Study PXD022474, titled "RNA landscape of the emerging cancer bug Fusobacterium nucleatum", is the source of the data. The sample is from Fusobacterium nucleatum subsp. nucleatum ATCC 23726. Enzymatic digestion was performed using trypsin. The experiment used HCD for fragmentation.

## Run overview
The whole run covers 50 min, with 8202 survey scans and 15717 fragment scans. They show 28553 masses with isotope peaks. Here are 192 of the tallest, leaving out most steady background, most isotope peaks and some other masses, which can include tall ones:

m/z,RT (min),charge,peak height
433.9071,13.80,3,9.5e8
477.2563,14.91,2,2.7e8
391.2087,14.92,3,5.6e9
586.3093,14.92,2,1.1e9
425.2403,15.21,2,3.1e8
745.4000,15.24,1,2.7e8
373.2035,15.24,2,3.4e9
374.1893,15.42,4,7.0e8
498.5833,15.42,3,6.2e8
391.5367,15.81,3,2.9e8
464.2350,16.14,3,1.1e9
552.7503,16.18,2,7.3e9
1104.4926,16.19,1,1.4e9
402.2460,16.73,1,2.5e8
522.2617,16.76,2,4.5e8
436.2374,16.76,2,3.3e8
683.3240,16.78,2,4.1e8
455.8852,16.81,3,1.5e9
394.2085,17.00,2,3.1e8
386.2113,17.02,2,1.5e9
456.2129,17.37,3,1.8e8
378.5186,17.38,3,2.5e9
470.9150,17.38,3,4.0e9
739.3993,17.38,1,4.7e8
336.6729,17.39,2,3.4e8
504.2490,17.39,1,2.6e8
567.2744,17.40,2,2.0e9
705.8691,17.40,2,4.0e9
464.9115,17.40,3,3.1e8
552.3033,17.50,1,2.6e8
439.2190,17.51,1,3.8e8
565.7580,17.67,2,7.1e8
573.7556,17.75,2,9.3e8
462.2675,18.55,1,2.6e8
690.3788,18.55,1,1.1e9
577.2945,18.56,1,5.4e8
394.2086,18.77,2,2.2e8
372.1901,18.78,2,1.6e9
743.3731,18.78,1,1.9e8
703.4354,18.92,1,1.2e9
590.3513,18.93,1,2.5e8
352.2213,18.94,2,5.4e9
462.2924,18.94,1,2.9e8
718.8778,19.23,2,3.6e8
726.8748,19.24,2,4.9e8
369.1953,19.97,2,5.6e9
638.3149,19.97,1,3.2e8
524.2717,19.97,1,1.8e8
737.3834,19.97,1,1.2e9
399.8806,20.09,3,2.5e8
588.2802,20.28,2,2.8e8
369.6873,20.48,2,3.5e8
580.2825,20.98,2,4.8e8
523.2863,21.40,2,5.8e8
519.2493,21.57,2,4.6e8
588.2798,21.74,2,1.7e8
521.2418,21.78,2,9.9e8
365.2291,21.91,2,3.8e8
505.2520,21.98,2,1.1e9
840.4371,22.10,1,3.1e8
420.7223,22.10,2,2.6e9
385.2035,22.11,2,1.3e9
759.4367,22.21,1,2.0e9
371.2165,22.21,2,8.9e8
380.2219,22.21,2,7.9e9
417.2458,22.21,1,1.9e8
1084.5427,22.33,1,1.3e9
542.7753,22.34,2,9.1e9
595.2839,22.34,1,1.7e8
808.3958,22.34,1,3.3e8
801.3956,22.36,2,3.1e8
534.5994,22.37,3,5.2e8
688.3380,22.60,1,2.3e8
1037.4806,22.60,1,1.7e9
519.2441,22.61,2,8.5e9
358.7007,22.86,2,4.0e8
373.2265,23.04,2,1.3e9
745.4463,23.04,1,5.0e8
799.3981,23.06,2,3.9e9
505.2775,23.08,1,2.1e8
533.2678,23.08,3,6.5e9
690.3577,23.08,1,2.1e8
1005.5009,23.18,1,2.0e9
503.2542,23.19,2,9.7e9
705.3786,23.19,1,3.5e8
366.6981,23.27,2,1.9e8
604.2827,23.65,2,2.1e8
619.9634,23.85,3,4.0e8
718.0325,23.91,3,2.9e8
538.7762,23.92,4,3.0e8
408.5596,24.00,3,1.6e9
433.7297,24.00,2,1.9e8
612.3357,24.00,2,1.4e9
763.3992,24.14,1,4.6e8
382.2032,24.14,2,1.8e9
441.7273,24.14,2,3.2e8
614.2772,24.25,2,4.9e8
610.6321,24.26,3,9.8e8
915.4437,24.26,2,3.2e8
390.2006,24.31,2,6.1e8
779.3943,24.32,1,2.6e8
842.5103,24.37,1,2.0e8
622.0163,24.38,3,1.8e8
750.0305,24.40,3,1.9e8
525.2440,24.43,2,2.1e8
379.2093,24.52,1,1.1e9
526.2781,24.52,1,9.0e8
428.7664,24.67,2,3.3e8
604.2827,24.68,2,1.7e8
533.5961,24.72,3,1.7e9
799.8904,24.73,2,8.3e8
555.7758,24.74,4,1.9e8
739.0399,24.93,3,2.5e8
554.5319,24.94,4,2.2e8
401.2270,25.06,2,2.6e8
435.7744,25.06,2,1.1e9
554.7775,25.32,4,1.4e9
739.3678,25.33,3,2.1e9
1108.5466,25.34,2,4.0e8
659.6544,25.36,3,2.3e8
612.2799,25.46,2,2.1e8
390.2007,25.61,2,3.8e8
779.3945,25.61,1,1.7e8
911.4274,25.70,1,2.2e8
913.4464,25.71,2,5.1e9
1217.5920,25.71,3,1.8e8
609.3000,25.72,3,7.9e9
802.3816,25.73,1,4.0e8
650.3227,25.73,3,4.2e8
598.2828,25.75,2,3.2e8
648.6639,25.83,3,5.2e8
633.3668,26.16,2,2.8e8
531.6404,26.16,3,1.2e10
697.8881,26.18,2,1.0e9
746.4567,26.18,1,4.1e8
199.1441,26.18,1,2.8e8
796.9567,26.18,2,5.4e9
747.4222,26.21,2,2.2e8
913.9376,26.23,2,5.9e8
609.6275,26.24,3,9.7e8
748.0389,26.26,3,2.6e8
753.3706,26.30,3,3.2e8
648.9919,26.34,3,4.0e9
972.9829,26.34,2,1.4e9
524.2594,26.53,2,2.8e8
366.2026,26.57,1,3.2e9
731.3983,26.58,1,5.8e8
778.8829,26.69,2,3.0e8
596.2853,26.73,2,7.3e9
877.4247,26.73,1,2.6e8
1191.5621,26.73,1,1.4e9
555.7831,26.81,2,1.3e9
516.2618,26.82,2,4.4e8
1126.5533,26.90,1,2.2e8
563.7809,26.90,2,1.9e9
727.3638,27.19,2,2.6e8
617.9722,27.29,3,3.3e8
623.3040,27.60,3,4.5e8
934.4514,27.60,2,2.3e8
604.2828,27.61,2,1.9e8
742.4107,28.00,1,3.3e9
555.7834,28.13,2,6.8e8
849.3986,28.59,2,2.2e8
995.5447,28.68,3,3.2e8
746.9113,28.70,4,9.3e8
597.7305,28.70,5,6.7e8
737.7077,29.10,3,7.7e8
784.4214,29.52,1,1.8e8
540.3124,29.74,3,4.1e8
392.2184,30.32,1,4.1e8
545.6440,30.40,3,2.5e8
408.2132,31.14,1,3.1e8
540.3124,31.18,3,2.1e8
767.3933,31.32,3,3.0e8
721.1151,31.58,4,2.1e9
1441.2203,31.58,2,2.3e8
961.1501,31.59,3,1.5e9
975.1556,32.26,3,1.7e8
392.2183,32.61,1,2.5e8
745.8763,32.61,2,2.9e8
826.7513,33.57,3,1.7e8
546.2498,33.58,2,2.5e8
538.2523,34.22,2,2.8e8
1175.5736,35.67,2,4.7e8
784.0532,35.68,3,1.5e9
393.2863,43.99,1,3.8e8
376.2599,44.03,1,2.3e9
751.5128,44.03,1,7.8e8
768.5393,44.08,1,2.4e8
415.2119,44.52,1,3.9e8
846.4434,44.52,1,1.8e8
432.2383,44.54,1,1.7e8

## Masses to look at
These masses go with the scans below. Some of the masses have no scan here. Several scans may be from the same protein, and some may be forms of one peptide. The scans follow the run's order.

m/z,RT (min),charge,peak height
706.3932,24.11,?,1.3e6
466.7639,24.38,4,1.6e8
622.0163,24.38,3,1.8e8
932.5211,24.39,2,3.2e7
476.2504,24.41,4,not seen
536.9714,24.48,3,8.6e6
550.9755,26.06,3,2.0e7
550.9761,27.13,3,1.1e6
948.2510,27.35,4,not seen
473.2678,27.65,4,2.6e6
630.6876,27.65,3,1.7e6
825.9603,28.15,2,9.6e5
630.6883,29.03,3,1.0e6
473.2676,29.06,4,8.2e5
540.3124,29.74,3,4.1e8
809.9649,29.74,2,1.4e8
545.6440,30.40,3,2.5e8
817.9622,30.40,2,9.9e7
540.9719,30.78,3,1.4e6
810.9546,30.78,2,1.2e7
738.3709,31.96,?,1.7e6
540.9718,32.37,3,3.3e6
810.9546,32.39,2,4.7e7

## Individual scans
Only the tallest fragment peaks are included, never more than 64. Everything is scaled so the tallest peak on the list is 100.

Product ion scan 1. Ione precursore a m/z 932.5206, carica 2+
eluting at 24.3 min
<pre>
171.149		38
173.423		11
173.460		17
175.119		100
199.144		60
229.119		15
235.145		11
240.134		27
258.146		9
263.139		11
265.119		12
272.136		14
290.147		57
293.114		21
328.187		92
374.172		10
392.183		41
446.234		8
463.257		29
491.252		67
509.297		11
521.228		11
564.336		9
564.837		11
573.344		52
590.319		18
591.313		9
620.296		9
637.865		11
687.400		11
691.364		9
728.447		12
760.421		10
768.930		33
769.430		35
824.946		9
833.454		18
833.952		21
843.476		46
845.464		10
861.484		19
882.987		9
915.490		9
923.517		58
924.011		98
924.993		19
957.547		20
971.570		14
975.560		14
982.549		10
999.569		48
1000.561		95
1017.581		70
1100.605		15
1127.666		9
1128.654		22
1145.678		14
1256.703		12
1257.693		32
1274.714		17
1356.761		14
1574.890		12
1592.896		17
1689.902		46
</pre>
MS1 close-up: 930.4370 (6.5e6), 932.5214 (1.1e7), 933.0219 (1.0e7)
Peak identities: a2 = 171.15, y1 = 175.12, b2 = 199.14, internal VE = 229.12, internal YV-CO = 235.15, internal EK-H2O = 240.13, internal EK = 258.15, internal YV = 263.14, internal EY-CO = 265.12, y2-H2O = 272.14, y2 = 290.15, internal EY = 293.11, b3 = 328.19, internal VEY-H2O = 374.17, internal VEY = 392.18, a4 = 463.26, b4 = 491.25, y8++ = 509.30, internal EYVE = 521.23, y9-H2O++ = 564.34, y9-H2O++ 13C = 564.84, y9++ = 573.34, b5 = 590.32, y10++ = 637.87, y11++ = 687.40, internal PVIVYR = 728.45, y12-NH3++ = 760.42, y12++ = 768.93, y12++ 13C = 769.43, y13-NH3++ = 824.95, y13++ = 833.45, y13++ 13C = 833.95, b14++ = 845.46, y14++ = 882.99, precursor-H2O++ = 923.52, precursor-NH3++ = 924.01, y8-H2O = 999.57, y8-NH3 = 1000.56, y8 = 1017.58, y9-H2O = 1127.67, y9-NH3 = 1128.65, y9 = 1145.68, y10-H2O = 1256.70, y10-NH3 = 1257.69, y10 = 1274.71, y11-NH3 = 1356.76, b13 = 1574.89
Call: VVEYVEKPVIVYRDR (99%)
From: Major outer membrane protein (HMPREF0397_1003, D5RCR8)

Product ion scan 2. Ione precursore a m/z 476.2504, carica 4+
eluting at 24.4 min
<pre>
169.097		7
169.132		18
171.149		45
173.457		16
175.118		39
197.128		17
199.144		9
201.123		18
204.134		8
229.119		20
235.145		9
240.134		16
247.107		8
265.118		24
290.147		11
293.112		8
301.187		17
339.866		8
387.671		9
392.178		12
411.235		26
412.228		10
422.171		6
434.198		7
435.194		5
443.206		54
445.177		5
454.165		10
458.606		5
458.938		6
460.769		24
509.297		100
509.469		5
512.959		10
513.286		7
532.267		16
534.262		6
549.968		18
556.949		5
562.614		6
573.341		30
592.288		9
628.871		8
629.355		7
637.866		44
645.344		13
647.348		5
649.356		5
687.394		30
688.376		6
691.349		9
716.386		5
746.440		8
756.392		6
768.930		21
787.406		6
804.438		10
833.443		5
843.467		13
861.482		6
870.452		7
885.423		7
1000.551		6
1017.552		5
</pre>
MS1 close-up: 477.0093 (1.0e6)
Against scan 1, this peptide measures about 37.95 Da heavier. Recurring here: scan 1's b2, y1, y2, y8++, y9++, y10++, y11++ and y12++.
Peak identities: internal PV-CO = 169.13, a2 = 171.15, y1 = 175.12, internal PV = 197.13, b2 = 199.14, internal VE-CO = 201.12, internal VE = 229.12, y2 = 290.15, y8+++ = 339.87, y6++ = 411.24, b7-H2O++ = 434.20, b7++ = 443.21, y11+++ = 458.61, y11+++ 13C = 458.94, y7++ = 460.77, y8++ = 509.30, y12+++ = 512.96, b9-H2O++ = 532.27, y9++ = 573.34, y4-NH3 = 592.29, y10-H2O++ = 628.87, y10-NH3++ = 629.36, y10++ = 637.87, b11++ = 647.35, y11++ = 687.39, y5-NH3 = 691.35, y12++ = 768.93, y6-NH3 = 804.44, b7 = 885.42, y8-NH3 = 1000.55
Call: VVEYVEKPVIVYRDR and a potassium ion in place of a proton (+37.956 Da), position not fixed by the fragments (90%)
From: Major outer membrane protein (HMPREF0397_1003, D5RCR8)

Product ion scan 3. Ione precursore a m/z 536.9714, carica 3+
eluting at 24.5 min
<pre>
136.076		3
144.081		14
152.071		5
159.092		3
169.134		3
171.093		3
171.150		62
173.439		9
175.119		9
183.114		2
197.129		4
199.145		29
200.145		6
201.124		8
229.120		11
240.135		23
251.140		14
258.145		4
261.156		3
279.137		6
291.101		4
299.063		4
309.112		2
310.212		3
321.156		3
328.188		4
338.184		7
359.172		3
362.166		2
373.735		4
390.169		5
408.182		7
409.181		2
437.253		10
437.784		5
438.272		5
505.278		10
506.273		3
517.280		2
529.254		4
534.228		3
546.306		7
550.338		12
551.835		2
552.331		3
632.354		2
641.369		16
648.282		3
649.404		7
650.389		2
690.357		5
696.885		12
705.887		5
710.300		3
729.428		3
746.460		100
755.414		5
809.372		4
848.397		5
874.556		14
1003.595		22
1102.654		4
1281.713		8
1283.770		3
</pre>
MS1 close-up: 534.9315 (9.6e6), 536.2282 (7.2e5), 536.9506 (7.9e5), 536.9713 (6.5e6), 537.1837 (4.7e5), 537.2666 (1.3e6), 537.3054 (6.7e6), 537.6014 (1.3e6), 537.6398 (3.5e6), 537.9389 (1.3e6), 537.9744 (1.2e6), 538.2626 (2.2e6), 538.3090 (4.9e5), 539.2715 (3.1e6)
Peak identities: nothing assigned
Call: no peptide assigned

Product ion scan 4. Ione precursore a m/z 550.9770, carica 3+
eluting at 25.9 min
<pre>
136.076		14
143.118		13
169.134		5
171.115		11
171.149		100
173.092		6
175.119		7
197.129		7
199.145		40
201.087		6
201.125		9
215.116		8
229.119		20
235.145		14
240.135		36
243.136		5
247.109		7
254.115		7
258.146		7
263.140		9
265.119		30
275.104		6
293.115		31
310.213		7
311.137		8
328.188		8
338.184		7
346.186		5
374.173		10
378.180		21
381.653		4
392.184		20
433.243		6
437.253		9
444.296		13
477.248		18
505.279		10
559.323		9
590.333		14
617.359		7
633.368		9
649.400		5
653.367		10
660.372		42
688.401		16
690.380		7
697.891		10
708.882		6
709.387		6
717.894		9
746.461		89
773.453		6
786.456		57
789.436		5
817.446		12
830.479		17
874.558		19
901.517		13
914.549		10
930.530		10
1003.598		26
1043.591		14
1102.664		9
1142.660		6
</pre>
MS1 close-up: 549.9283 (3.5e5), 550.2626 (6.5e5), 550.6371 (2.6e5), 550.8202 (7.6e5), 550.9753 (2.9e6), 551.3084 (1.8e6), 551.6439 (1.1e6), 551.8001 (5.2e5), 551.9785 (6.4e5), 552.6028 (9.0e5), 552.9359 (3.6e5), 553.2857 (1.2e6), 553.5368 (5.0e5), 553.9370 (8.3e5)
Peak identities: nothing assigned
Call: not identified

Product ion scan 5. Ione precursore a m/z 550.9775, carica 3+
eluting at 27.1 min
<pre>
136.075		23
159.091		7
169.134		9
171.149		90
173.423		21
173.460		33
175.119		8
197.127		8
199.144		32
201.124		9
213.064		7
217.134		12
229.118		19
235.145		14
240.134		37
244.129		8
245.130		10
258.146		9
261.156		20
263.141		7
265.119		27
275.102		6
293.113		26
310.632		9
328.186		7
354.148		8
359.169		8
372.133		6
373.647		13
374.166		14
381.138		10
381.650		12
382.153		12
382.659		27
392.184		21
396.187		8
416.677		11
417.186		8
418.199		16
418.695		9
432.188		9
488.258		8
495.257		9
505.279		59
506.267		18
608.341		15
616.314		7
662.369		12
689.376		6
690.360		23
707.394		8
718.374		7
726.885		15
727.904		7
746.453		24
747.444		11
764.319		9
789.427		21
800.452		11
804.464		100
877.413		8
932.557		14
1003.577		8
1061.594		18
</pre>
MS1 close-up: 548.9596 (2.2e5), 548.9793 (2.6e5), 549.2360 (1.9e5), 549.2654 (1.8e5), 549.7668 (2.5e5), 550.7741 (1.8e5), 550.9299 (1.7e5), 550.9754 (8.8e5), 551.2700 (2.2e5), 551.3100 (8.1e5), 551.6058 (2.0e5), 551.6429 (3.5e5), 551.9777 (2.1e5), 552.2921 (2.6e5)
Peak identities: nothing assigned
Call: no reliable match

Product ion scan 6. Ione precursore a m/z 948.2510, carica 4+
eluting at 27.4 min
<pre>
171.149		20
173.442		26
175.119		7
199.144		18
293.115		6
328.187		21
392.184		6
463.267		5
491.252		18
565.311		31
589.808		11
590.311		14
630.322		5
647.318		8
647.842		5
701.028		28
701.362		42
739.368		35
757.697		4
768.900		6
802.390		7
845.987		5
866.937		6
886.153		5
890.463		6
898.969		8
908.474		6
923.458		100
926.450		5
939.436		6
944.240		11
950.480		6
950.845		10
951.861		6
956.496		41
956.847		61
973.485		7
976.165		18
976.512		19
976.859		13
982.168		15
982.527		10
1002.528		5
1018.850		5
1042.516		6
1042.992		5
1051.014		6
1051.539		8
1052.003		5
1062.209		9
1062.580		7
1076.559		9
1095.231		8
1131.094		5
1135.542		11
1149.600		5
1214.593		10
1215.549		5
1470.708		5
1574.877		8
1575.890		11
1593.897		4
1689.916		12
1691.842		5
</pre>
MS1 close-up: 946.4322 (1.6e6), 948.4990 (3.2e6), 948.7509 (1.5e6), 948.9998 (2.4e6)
Compared with scan 1, the neutral mass is about 1925.95 Da heavier. The peaks in common include that scan's b2, b3, b4, b5, b13 and y1.
Peak identities: a2 = 171.15, y1 = 175.12, b2 = 199.14, internal EY = 293.12, b3 = 328.19, internal VEY = 392.18, b4 = 491.25, y4 = 565.31, b5 = 590.31, y18+++ = 701.03, b6-H2O = 701.36, y12++ = 739.37, y16++ = 908.47, y8 = 923.46, b24+++ = 956.50, y18-NH3++ = 1042.52, y18++ = 1051.01, y10 = 1135.54, b13 = 1574.88, b13 13C = 1575.89, b14 = 1689.92
Call: VVEYVEKPVIVYRDREVAPAWRPN(+0.98)GSVDVQYR (90%)
From: Major outer membrane protein (HMPREF0397_1003, D5RCR8)

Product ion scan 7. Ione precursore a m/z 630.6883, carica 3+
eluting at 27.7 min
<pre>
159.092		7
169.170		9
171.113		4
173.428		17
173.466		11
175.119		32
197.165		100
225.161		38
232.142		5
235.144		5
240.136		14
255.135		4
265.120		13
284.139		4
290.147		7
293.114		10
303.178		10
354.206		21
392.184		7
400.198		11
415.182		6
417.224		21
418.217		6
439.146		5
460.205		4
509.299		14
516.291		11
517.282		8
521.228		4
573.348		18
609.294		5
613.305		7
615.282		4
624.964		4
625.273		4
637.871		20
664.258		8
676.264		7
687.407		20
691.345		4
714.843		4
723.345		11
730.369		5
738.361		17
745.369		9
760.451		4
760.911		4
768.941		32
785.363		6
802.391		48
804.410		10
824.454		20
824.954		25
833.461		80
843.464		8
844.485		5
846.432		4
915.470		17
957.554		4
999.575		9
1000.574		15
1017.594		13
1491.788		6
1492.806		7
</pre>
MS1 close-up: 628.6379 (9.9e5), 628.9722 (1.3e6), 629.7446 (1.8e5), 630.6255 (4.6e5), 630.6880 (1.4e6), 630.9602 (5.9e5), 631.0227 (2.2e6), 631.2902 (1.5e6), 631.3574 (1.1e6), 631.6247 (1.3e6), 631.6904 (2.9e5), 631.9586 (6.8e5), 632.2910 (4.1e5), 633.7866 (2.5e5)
Against scan 1, this peptide measures about 26.02 Da heavier. Recurring here: scan 1's y2, y8, y8++, y9++, y10++, y11++, y12++ and y13++. Moved by the same mass: that scan's b2 to 225.16, b3 to 354.21.
Peak identities: y1 = 175.12, a2 = 197.17, b2 = 225.16, internal EY-CO = 265.12, y2 = 290.15, internal EY = 293.11, b3 = 354.21, internal VEY = 392.18, y8++ = 509.30, internal EYVE = 521.23, y9++ = 573.35, y10++ = 637.87, y11++ = 687.41, y5-NH3 = 691.35, b6 = 745.37, y12++ = 768.94, y13-H2O++ = 824.45, y13-NH3++ = 824.95, y13++ = 833.46, y8-H2O = 999.58, y8-NH3 = 1000.57, y8 = 1017.59
Call: (+26.02)-VVEYVEKPVIVYRDR (80%)
From: Major outer membrane protein (HMPREF0397_1003, D5RCR8), if the peptide is right

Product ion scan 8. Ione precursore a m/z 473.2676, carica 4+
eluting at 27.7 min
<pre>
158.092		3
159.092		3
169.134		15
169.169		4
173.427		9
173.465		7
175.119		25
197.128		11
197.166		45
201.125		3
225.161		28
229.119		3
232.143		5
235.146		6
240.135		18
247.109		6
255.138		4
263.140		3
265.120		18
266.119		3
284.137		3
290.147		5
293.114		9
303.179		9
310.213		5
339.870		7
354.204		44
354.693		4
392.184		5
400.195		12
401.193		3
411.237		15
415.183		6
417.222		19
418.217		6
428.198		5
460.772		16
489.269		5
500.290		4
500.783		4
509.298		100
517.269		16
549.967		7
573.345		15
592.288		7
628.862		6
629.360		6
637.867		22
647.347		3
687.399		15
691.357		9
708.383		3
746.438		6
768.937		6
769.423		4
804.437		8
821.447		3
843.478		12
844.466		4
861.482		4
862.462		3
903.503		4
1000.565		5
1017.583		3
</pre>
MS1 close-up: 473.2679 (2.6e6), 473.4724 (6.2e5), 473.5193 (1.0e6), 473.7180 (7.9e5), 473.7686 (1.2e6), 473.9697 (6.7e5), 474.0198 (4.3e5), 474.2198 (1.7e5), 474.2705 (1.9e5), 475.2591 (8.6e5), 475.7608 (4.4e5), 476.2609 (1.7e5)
Relative to scan 1, the neutral mass is about 26.01 Da heavier. The peaks in common include that scan's y1, y2, y8, y8++, y9++, y10++, y11++ and y12++. Shifted by that mass: scan 1's b2 to 225.16, b3 to 354.20, b4 to 517.27.
Peak identities: y1-NH3 = 158.09, internal PV-CO = 169.13, y1 = 175.12, internal PV = 197.13, a2 = 197.17, internal VE-CO = 201.13, b2 = 225.16, internal VE = 229.12, internal YV-CO = 235.15, internal YV = 263.14, internal EY-CO = 265.12, y2 = 290.15, internal EY = 293.11, internal PVI = 310.21, y8+++ = 339.87, b3 = 354.20, y5++ = 354.69, internal VEY = 392.18, y6++ = 411.24, y7++ = 460.77, a4 = 489.27, y8-H2O++ = 500.29, y8-NH3++ = 500.78, y8++ = 509.30, b4 = 517.27, y9++ = 573.35, y4-NH3 = 592.29, y10-H2O++ = 628.86, y10-NH3++ = 629.36, y10++ = 637.87, y11++ = 687.40, y5-NH3 = 691.36, y5 = 708.38, y12++ = 768.94, y6-NH3 = 804.44, y7-NH3 = 903.50, y8-NH3 = 1000.57, y8 = 1017.58
Call: (+26.02)-VVEYVEKPVIVYRDR (90%)
From: Major outer membrane protein (HMPREF0397_1003, D5RCR8)

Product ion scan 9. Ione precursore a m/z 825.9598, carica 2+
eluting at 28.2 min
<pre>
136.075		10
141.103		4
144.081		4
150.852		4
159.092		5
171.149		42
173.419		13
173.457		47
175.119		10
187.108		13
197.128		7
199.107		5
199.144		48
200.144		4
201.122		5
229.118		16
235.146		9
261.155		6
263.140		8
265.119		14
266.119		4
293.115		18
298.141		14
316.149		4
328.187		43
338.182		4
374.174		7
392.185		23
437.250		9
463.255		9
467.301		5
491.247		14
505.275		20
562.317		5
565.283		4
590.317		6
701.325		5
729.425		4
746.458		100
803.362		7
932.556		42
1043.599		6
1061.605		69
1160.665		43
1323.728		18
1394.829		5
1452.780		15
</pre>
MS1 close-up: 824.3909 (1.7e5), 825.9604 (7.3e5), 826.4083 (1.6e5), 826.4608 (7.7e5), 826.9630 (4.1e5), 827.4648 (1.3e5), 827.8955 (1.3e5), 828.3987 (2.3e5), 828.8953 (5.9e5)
Compared with scan 1, this peptide measures about 213.12 Da lighter. Recurring here: that scan's b2, b3, b4, b5 and y1. Shifted by that mass: that scan's y9 to 932.56 (y7 here), y10 to 1061.61 (y8 here).
Peak identities: Imm-Y = 136.08, a2 = 171.15, y1 = 175.12, internal PV = 197.13, b2 = 199.14, internal VE-CO = 201.12, internal VE = 229.12, internal YV-CO = 235.15, internal YV = 263.14, internal EY-CO = 265.12, internal EY = 293.12, internal EK(+58.01)-H2O = 298.14, internal EK(+58.01) = 316.15, b3 = 328.19, y2 = 338.18, y3 = 437.25, a4 = 463.26, b4 = 491.25, b5 = 590.32, y6-NH3 = 729.43, y6 = 746.46, y7 = 932.56, y8 = 1061.61, y9 = 1160.67, y10 = 1323.73, y11 = 1452.78
Call: VVEYVEK(+58.01)PVIVYR (75%)
From: Major outer membrane protein (HMPREF0397_1003, D5RCR8), if the peptide is right

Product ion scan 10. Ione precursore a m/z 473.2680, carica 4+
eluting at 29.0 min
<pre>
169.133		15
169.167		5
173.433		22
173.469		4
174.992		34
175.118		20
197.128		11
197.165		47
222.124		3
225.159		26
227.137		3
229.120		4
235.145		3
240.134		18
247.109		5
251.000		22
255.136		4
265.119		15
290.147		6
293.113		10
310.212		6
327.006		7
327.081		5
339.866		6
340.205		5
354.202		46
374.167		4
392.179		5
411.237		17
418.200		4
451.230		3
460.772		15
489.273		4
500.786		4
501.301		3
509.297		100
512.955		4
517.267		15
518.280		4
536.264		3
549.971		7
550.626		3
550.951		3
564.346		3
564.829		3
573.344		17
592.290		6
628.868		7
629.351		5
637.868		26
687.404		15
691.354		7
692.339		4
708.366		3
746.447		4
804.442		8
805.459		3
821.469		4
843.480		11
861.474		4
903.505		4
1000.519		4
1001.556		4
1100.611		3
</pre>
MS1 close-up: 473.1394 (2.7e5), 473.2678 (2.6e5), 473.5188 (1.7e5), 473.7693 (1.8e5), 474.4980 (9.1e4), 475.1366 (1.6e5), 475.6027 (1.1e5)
Same precursor as scan 8. Shared peaks include that scan's y5, y6++, y7++, y8++, y8+++, y9++, y10++ and y11++.
Peak identities: internal PV-CO = 169.13, y1 = 175.12, internal PV = 197.13, a2 = 197.17, b2 = 225.16, internal VE = 229.12, internal EY-CO = 265.12, y2 = 290.15, internal EY = 293.11, internal PVI = 310.21, y8+++ = 339.87, b3 = 354.20, y6++ = 411.24, y7++ = 460.77, a4 = 489.27, y8-NH3++ = 500.79, y8++ = 509.30, y12+++ = 512.96, b4 = 517.27, y9-H2O++ = 564.35, y9-NH3++ = 564.83, y9++ = 573.34, y4-NH3 = 592.29, y10-H2O++ = 628.87, y10-NH3++ = 629.35, y10++ = 637.87, y11++ = 687.40, y5-NH3 = 691.35, y5 = 708.37, y6-NH3 = 804.44, y6 = 821.47, y7-NH3 = 903.51
Call: (+26.02)-VVEYVEKPVIVYRDR (90%)
From: Major outer membrane protein (HMPREF0397_1003, D5RCR8)

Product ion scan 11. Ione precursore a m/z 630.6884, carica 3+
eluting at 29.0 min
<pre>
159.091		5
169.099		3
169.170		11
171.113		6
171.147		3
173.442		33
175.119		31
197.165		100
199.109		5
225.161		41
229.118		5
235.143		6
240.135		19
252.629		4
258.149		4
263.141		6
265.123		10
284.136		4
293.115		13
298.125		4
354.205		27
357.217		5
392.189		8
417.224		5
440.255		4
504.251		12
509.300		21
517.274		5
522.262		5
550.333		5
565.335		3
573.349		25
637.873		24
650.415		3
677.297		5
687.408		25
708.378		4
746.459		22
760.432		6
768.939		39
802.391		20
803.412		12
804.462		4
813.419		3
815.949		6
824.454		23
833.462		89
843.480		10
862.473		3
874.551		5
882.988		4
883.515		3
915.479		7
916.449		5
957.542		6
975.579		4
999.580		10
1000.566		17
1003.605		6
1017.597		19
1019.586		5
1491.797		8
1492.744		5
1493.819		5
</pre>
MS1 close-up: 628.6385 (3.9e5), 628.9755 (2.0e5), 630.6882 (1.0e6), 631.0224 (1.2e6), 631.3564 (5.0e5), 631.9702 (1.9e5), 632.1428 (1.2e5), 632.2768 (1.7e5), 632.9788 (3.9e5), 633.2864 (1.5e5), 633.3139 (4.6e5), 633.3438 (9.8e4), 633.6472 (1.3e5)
The same neutral mass as scan 10, at another charge and at about the same time. The peaks in common include that scan's b3, b4, y1, y5, y8++, y9++, y10++ and y11++.
Peak identities: y1 = 175.12, a2 = 197.17, b2 = 225.16, internal EK-H2O = 240.14, internal EK = 258.15, internal YV = 263.14, internal EY-CO = 265.12, internal EY = 293.12, b3 = 354.21, internal VEK = 357.22, internal VEY = 392.19, y8++ = 509.30, b4 = 517.27, y9++ = 573.35, y10++ = 637.87, y11++ = 687.41, y5 = 708.38, y12-NH3++ = 760.43, y12++ = 768.94, y13-H2O++ = 824.45, y13++ = 833.46, y14++ = 882.99, y8-H2O = 999.58, y8-NH3 = 1000.57, y8 = 1017.60
Call: (+26.02)-VVEYVEKPVIVYRDR (80%)
From: Major outer membrane protein (HMPREF0397_1003, D5RCR8), if the peptide is right

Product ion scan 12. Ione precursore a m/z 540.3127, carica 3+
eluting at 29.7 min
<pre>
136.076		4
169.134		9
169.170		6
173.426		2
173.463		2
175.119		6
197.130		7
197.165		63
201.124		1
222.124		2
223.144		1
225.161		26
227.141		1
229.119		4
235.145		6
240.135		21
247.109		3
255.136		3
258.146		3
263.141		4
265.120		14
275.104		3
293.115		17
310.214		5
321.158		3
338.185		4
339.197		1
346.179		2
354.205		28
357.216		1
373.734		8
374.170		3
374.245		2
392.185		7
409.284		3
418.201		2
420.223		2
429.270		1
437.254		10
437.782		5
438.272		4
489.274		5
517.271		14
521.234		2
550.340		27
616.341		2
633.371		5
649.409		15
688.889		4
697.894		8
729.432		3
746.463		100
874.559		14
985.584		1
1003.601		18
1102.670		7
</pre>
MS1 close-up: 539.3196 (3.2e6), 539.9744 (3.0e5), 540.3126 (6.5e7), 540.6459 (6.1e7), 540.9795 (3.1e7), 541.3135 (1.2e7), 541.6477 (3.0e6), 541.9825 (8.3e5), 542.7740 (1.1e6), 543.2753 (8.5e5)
Compared with scan 8, this peptide measures about 271.13 Da lighter. The peaks in common include that scan's b2, b3, b4 and y1. Moved by the same mass, divided by the ion's charge: that scan's y5 to 437.25 (y3 here), y8 to 746.46 (y6 here), y8++ to 373.73 (y6++ here), y9++ to 437.78 (y7++ here), y12++ to 633.37 (y10++ here).
Peak identities: Imm-Y = 136.08, internal PV-CO = 169.13, y1 = 175.12, internal PV = 197.13, a2 = 197.17, internal VE-CO = 201.12, b2 = 225.16, internal VE = 229.12, internal YV-CO = 235.15, internal EK-H2O = 240.14, internal EK = 258.15, internal YV = 263.14, internal EY-CO = 265.12, internal EY-H2O = 275.10, internal EY = 293.12, internal PVI = 310.21, y2-NH3 = 321.16, y2 = 338.19, b3 = 354.21, internal VEK = 357.22, y6++ = 373.73, internal VEY = 392.19, internal PVIV = 409.28, y3-NH3 = 420.22, y7-NH3++ = 429.27, y3 = 437.25, y7++ = 437.78, a4 = 489.27, b4 = 517.27, y4 = 550.34, b5 = 616.34, y10++ = 633.37, y5 = 649.41, y11-H2O++ = 688.89, y11++ = 697.89, y6-NH3 = 729.43, y6 = 746.46, y7 = 874.56, y8-H2O = 985.58, y8 = 1003.60, y9 = 1102.67
Call: (+26.02)-VVEYVEKPVIVYR (90%)
From: Major outer membrane protein (HMPREF0397_1003, D5RCR8)

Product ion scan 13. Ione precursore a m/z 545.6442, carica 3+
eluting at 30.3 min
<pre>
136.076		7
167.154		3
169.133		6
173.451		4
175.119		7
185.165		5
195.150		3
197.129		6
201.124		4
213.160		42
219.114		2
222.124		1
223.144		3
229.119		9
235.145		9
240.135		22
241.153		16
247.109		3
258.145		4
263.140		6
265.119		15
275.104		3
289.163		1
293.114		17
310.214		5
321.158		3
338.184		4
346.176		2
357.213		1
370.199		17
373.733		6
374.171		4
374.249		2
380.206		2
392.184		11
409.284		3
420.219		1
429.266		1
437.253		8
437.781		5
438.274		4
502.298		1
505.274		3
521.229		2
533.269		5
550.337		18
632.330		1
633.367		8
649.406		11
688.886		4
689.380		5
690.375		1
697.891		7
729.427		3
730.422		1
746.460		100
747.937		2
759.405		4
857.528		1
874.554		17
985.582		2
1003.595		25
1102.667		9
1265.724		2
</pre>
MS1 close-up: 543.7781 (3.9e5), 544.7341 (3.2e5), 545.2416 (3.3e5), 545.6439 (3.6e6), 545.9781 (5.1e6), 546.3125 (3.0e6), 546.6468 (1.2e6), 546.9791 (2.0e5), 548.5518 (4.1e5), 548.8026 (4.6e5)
Relative to scan 12, the neutral mass is about 15.99 Da heavier. Recurring here: that scan's y6, y6++, y7, y7++, y8, y9, y10++ and y11++. Shifted by that mass: that scan's b2 to 241.15, b3 to 370.20, b5 to 632.33.
Peak identities: Imm-Y = 136.08, internal PV-CO = 169.13, y1 = 175.12, internal PV = 197.13, internal VE-CO = 201.12, a2 = 213.16, b2-H2O = 223.14, internal VE = 229.12, internal YV-CO = 235.15, internal EK-H2O = 240.14, b2 = 241.15, internal EK = 258.15, internal YV = 263.14, internal EY-CO = 265.12, internal EY-H2O = 275.10, internal EY = 293.11, internal PVI = 310.21, y2-NH3 = 321.16, y2 = 338.18, internal VEK = 357.21, b3 = 370.20, y6++ = 373.73, internal VEY-H2O = 374.17, internal VEY = 392.18, internal PVIV = 409.28, y7-NH3++ = 429.27, y3 = 437.25, y7++ = 437.78, y8++ = 502.30, internal EYVE = 521.23, y4 = 550.34, b5 = 632.33, y10++ = 633.37, y5 = 649.41, y11-H2O++ = 688.89, y11-NH3++ = 689.38, y11++ = 697.89, y6-NH3 = 729.43, y6 = 746.46, y7-NH3 = 857.53, y7 = 874.55, y8-H2O = 985.58, y8 = 1003.60, y9 = 1102.67, y10 = 1265.72
Call: (+42.01)-VVEYVEKPVIVYR (85%)
From: Major outer membrane protein (HMPREF0397_1003, D5RCR8)

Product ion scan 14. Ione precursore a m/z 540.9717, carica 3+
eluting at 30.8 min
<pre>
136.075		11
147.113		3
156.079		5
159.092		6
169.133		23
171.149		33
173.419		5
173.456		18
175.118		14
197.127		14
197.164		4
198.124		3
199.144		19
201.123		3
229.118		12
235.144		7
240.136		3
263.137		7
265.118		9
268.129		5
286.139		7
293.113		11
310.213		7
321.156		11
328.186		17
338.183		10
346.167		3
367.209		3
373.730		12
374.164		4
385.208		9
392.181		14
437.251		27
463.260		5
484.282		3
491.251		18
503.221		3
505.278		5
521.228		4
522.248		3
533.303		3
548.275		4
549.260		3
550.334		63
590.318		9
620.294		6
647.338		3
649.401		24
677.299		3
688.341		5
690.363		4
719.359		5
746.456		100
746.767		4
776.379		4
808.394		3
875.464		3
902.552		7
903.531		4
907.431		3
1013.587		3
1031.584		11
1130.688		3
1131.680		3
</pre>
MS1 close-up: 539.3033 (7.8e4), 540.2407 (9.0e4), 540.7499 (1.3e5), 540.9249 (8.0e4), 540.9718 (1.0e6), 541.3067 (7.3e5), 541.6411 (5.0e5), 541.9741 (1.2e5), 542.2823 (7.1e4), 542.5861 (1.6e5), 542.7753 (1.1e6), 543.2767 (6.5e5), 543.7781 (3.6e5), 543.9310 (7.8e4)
Relative to scan 12, the neutral mass is about 1.98 Da heavier. Shared peaks include that scan's y1, y2, y3, y4, y5, y6 and y6++.
Peak identities: Imm-Y = 136.08, internal PV-CO = 169.13, a2 = 171.15, y1 = 175.12, internal PV = 197.13, b2 = 199.14, internal VE-CO = 201.12, internal VE = 229.12, internal YV-CO = 235.14, internal YV = 263.14, internal EY-CO = 265.12, internal EK(+27.99)-H2O = 268.13, internal EK(+27.99) = 286.14, internal EY = 293.11, internal PVI = 310.21, y2-NH3 = 321.16, b3 = 328.19, y2 = 338.18, y6++ = 373.73, internal VEK(+27.99) = 385.21, internal VEY = 392.18, y3 = 437.25, b4 = 491.25, internal EYVE = 521.23, y4-NH3 = 533.30, internal YVEK(+27.99) = 548.28, y4 = 550.33, b5 = 590.32, y5 = 649.40, b6 = 719.36, y6 = 746.46, b7 = 875.46, y7 = 902.55, y8-H2O = 1013.59, y8 = 1031.58
Call: VVEYVEK(+27.99)PVIVYR (90%)
From: Major outer membrane protein (HMPREF0397_1003, D5RCR8)

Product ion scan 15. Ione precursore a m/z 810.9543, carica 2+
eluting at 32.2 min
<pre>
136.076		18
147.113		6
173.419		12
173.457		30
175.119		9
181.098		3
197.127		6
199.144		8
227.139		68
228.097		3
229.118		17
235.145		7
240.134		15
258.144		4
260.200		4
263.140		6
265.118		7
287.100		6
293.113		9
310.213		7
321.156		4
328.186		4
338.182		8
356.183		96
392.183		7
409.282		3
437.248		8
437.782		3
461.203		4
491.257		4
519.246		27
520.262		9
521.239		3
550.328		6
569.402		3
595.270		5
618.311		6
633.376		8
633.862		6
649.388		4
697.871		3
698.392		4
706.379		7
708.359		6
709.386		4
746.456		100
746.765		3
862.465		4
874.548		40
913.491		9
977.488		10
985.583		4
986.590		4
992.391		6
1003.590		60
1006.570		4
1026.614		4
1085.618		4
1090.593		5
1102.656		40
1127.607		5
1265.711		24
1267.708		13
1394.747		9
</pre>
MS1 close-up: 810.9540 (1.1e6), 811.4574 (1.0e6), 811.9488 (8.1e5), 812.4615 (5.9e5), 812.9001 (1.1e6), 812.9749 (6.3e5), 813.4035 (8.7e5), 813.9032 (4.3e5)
Same neutral mass as scan 14, at another charge. A modification may sit on another residue here, which would move the fragments between the two sites. The peaks in common include that scan's y1, y2, y3, y4 and y6.
Peak identities: Imm-Y = 136.08, y1 = 175.12, internal PV = 197.13, a2 = 199.14, b2 = 227.14, internal VE = 229.12, internal YV-CO = 235.15, internal EK-H2O = 240.13, internal EK = 258.14, internal YV = 263.14, internal EY-CO = 265.12, internal EY = 293.11, internal PVI = 310.21, y2-NH3 = 321.16, a3 = 328.19, y2 = 338.18, b3 = 356.18, internal VEY = 392.18, internal PVIV = 409.28, y3 = 437.25, y7++ = 437.78, b4 = 519.25, y4 = 550.33, b5 = 618.31, y10++ = 633.38, b11-NH3++ = 633.86, y6 = 746.46, y7 = 874.55, y8-H2O = 985.58, y8-H2O 13C = 986.59, y8 = 1003.59, y9-NH3 = 1085.62, y9 = 1102.66, y10 = 1265.71, y11 = 1394.75
Call: (+27.99)-VVEYVEKPVIVYR (90%)
From: Major outer membrane protein (HMPREF0397_1003, D5RCR8)

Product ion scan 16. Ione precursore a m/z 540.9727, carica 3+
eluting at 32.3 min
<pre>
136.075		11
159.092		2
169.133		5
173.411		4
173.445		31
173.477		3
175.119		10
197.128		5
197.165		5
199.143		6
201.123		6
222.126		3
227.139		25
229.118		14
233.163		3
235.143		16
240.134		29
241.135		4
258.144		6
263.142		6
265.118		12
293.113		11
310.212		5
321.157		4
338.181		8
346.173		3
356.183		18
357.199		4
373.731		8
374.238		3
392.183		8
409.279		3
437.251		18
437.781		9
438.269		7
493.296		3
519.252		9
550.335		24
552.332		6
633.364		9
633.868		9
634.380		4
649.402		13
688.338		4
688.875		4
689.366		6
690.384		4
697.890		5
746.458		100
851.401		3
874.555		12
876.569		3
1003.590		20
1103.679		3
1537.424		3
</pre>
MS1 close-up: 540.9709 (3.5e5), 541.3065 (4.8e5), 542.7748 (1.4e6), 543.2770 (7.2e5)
The same neutral mass as scan 15, at another charge and at about the same time. Recurring here: scan 15's y2, y3, y4, y6, y7, y7++, y8 and y10++.
Peak identities: Imm-Y = 136.08, internal PV-CO = 169.13, y1 = 175.12, internal PV = 197.13, a2 = 199.14, internal VE-CO = 201.12, b2 = 227.14, internal VE = 229.12, internal YV-CO = 235.14, internal EK-H2O = 240.13, internal EK-H2O 13C = 241.14, internal EK = 258.14, internal YV = 263.14, internal EY-CO = 265.12, internal EY = 293.11, internal PVI = 310.21, y2-NH3 = 321.16, y2 = 338.18, b3 = 356.18, y6++ = 373.73, internal VEY = 392.18, internal PVIV = 409.28, y3 = 437.25, y7++ = 437.78, y8-H2O++ = 493.30, b4 = 519.25, y4 = 550.34, y10++ = 633.36, y10++ 13C = 633.87, y5 = 649.40, y11-H2O++ = 688.88, y11-NH3++ = 689.37, y11++ = 697.89, y6 = 746.46, y7 = 874.56, y8 = 1003.59
Call: (+27.99)-VVEYVEKPVIVYR (85%)
From: Major outer membrane protein (HMPREF0397_1003, D5RCR8)

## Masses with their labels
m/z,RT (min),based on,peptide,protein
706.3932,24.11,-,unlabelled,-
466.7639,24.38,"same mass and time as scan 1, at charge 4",VVEYVEKPVIVYRDR,Major outer membrane protein (D5RCR8)
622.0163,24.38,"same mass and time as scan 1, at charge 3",VVEYVEKPVIVYRDR,Major outer membrane protein (D5RCR8)
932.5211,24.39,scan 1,VVEYVEKPVIVYRDR,Major outer membrane protein (D5RCR8)
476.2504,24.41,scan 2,VVEYVEKPVIVYRDR + a potassium ion in place of a proton (+37.956 Da) (site open),Major outer membrane protein (D5RCR8)
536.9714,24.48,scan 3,unlabelled,-
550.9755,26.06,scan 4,unlabelled,-
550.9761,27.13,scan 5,unlabelled,-
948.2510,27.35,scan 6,VVEYVEKPVIVYRDREVAPAWRPN(+0.98)GSVDVQYR,Major outer membrane protein (D5RCR8)
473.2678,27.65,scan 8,(+26.02)-VVEYVEKPVIVYRDR,Major outer membrane protein (D5RCR8)
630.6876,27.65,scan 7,(+26.02)-VVEYVEKPVIVYRDR (uncertain),"Major outer membrane protein (D5RCR8), if the peptide is right"
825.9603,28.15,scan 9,VVEYVEK(+58.01)PVIVYR (uncertain),"Major outer membrane protein (D5RCR8), if the peptide is right"
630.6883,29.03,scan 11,(+26.02)-VVEYVEKPVIVYRDR (uncertain),"Major outer membrane protein (D5RCR8), if the peptide is right"
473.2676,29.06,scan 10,(+26.02)-VVEYVEKPVIVYRDR,Major outer membrane protein (D5RCR8)
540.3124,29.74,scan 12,(+26.02)-VVEYVEKPVIVYR,Major outer membrane protein (D5RCR8)
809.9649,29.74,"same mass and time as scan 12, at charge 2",(+26.02)-VVEYVEKPVIVYR,Major outer membrane protein (D5RCR8)
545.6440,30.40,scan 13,(+42.01)-VVEYVEKPVIVYR,Major outer membrane protein (D5RCR8)
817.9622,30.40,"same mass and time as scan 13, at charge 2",(+42.01)-VVEYVEKPVIVYR,Major outer membrane protein (D5RCR8)
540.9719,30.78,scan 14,VVEYVEK(+27.99)PVIVYR,Major outer membrane protein (D5RCR8)
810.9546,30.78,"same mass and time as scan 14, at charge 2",VVEYVEK(+27.99)PVIVYR,Major outer membrane protein (D5RCR8)
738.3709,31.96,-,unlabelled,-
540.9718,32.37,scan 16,(+27.99)-VVEYVEKPVIVYR,Major outer membrane protein (D5RCR8)
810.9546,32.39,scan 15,(+27.99)-VVEYVEKPVIVYR,Major outer membrane protein (D5RCR8)

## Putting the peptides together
- Scans 1, 2, 6, 8, 10, 12, 13, 14, 15 and 16: 3 peptides of Major outer membrane protein (HMPREF0397_1003, D5RCR8). These scans cover residues 34-65 of its 368 residues. Scans 7, 9 and 11 may belong here too.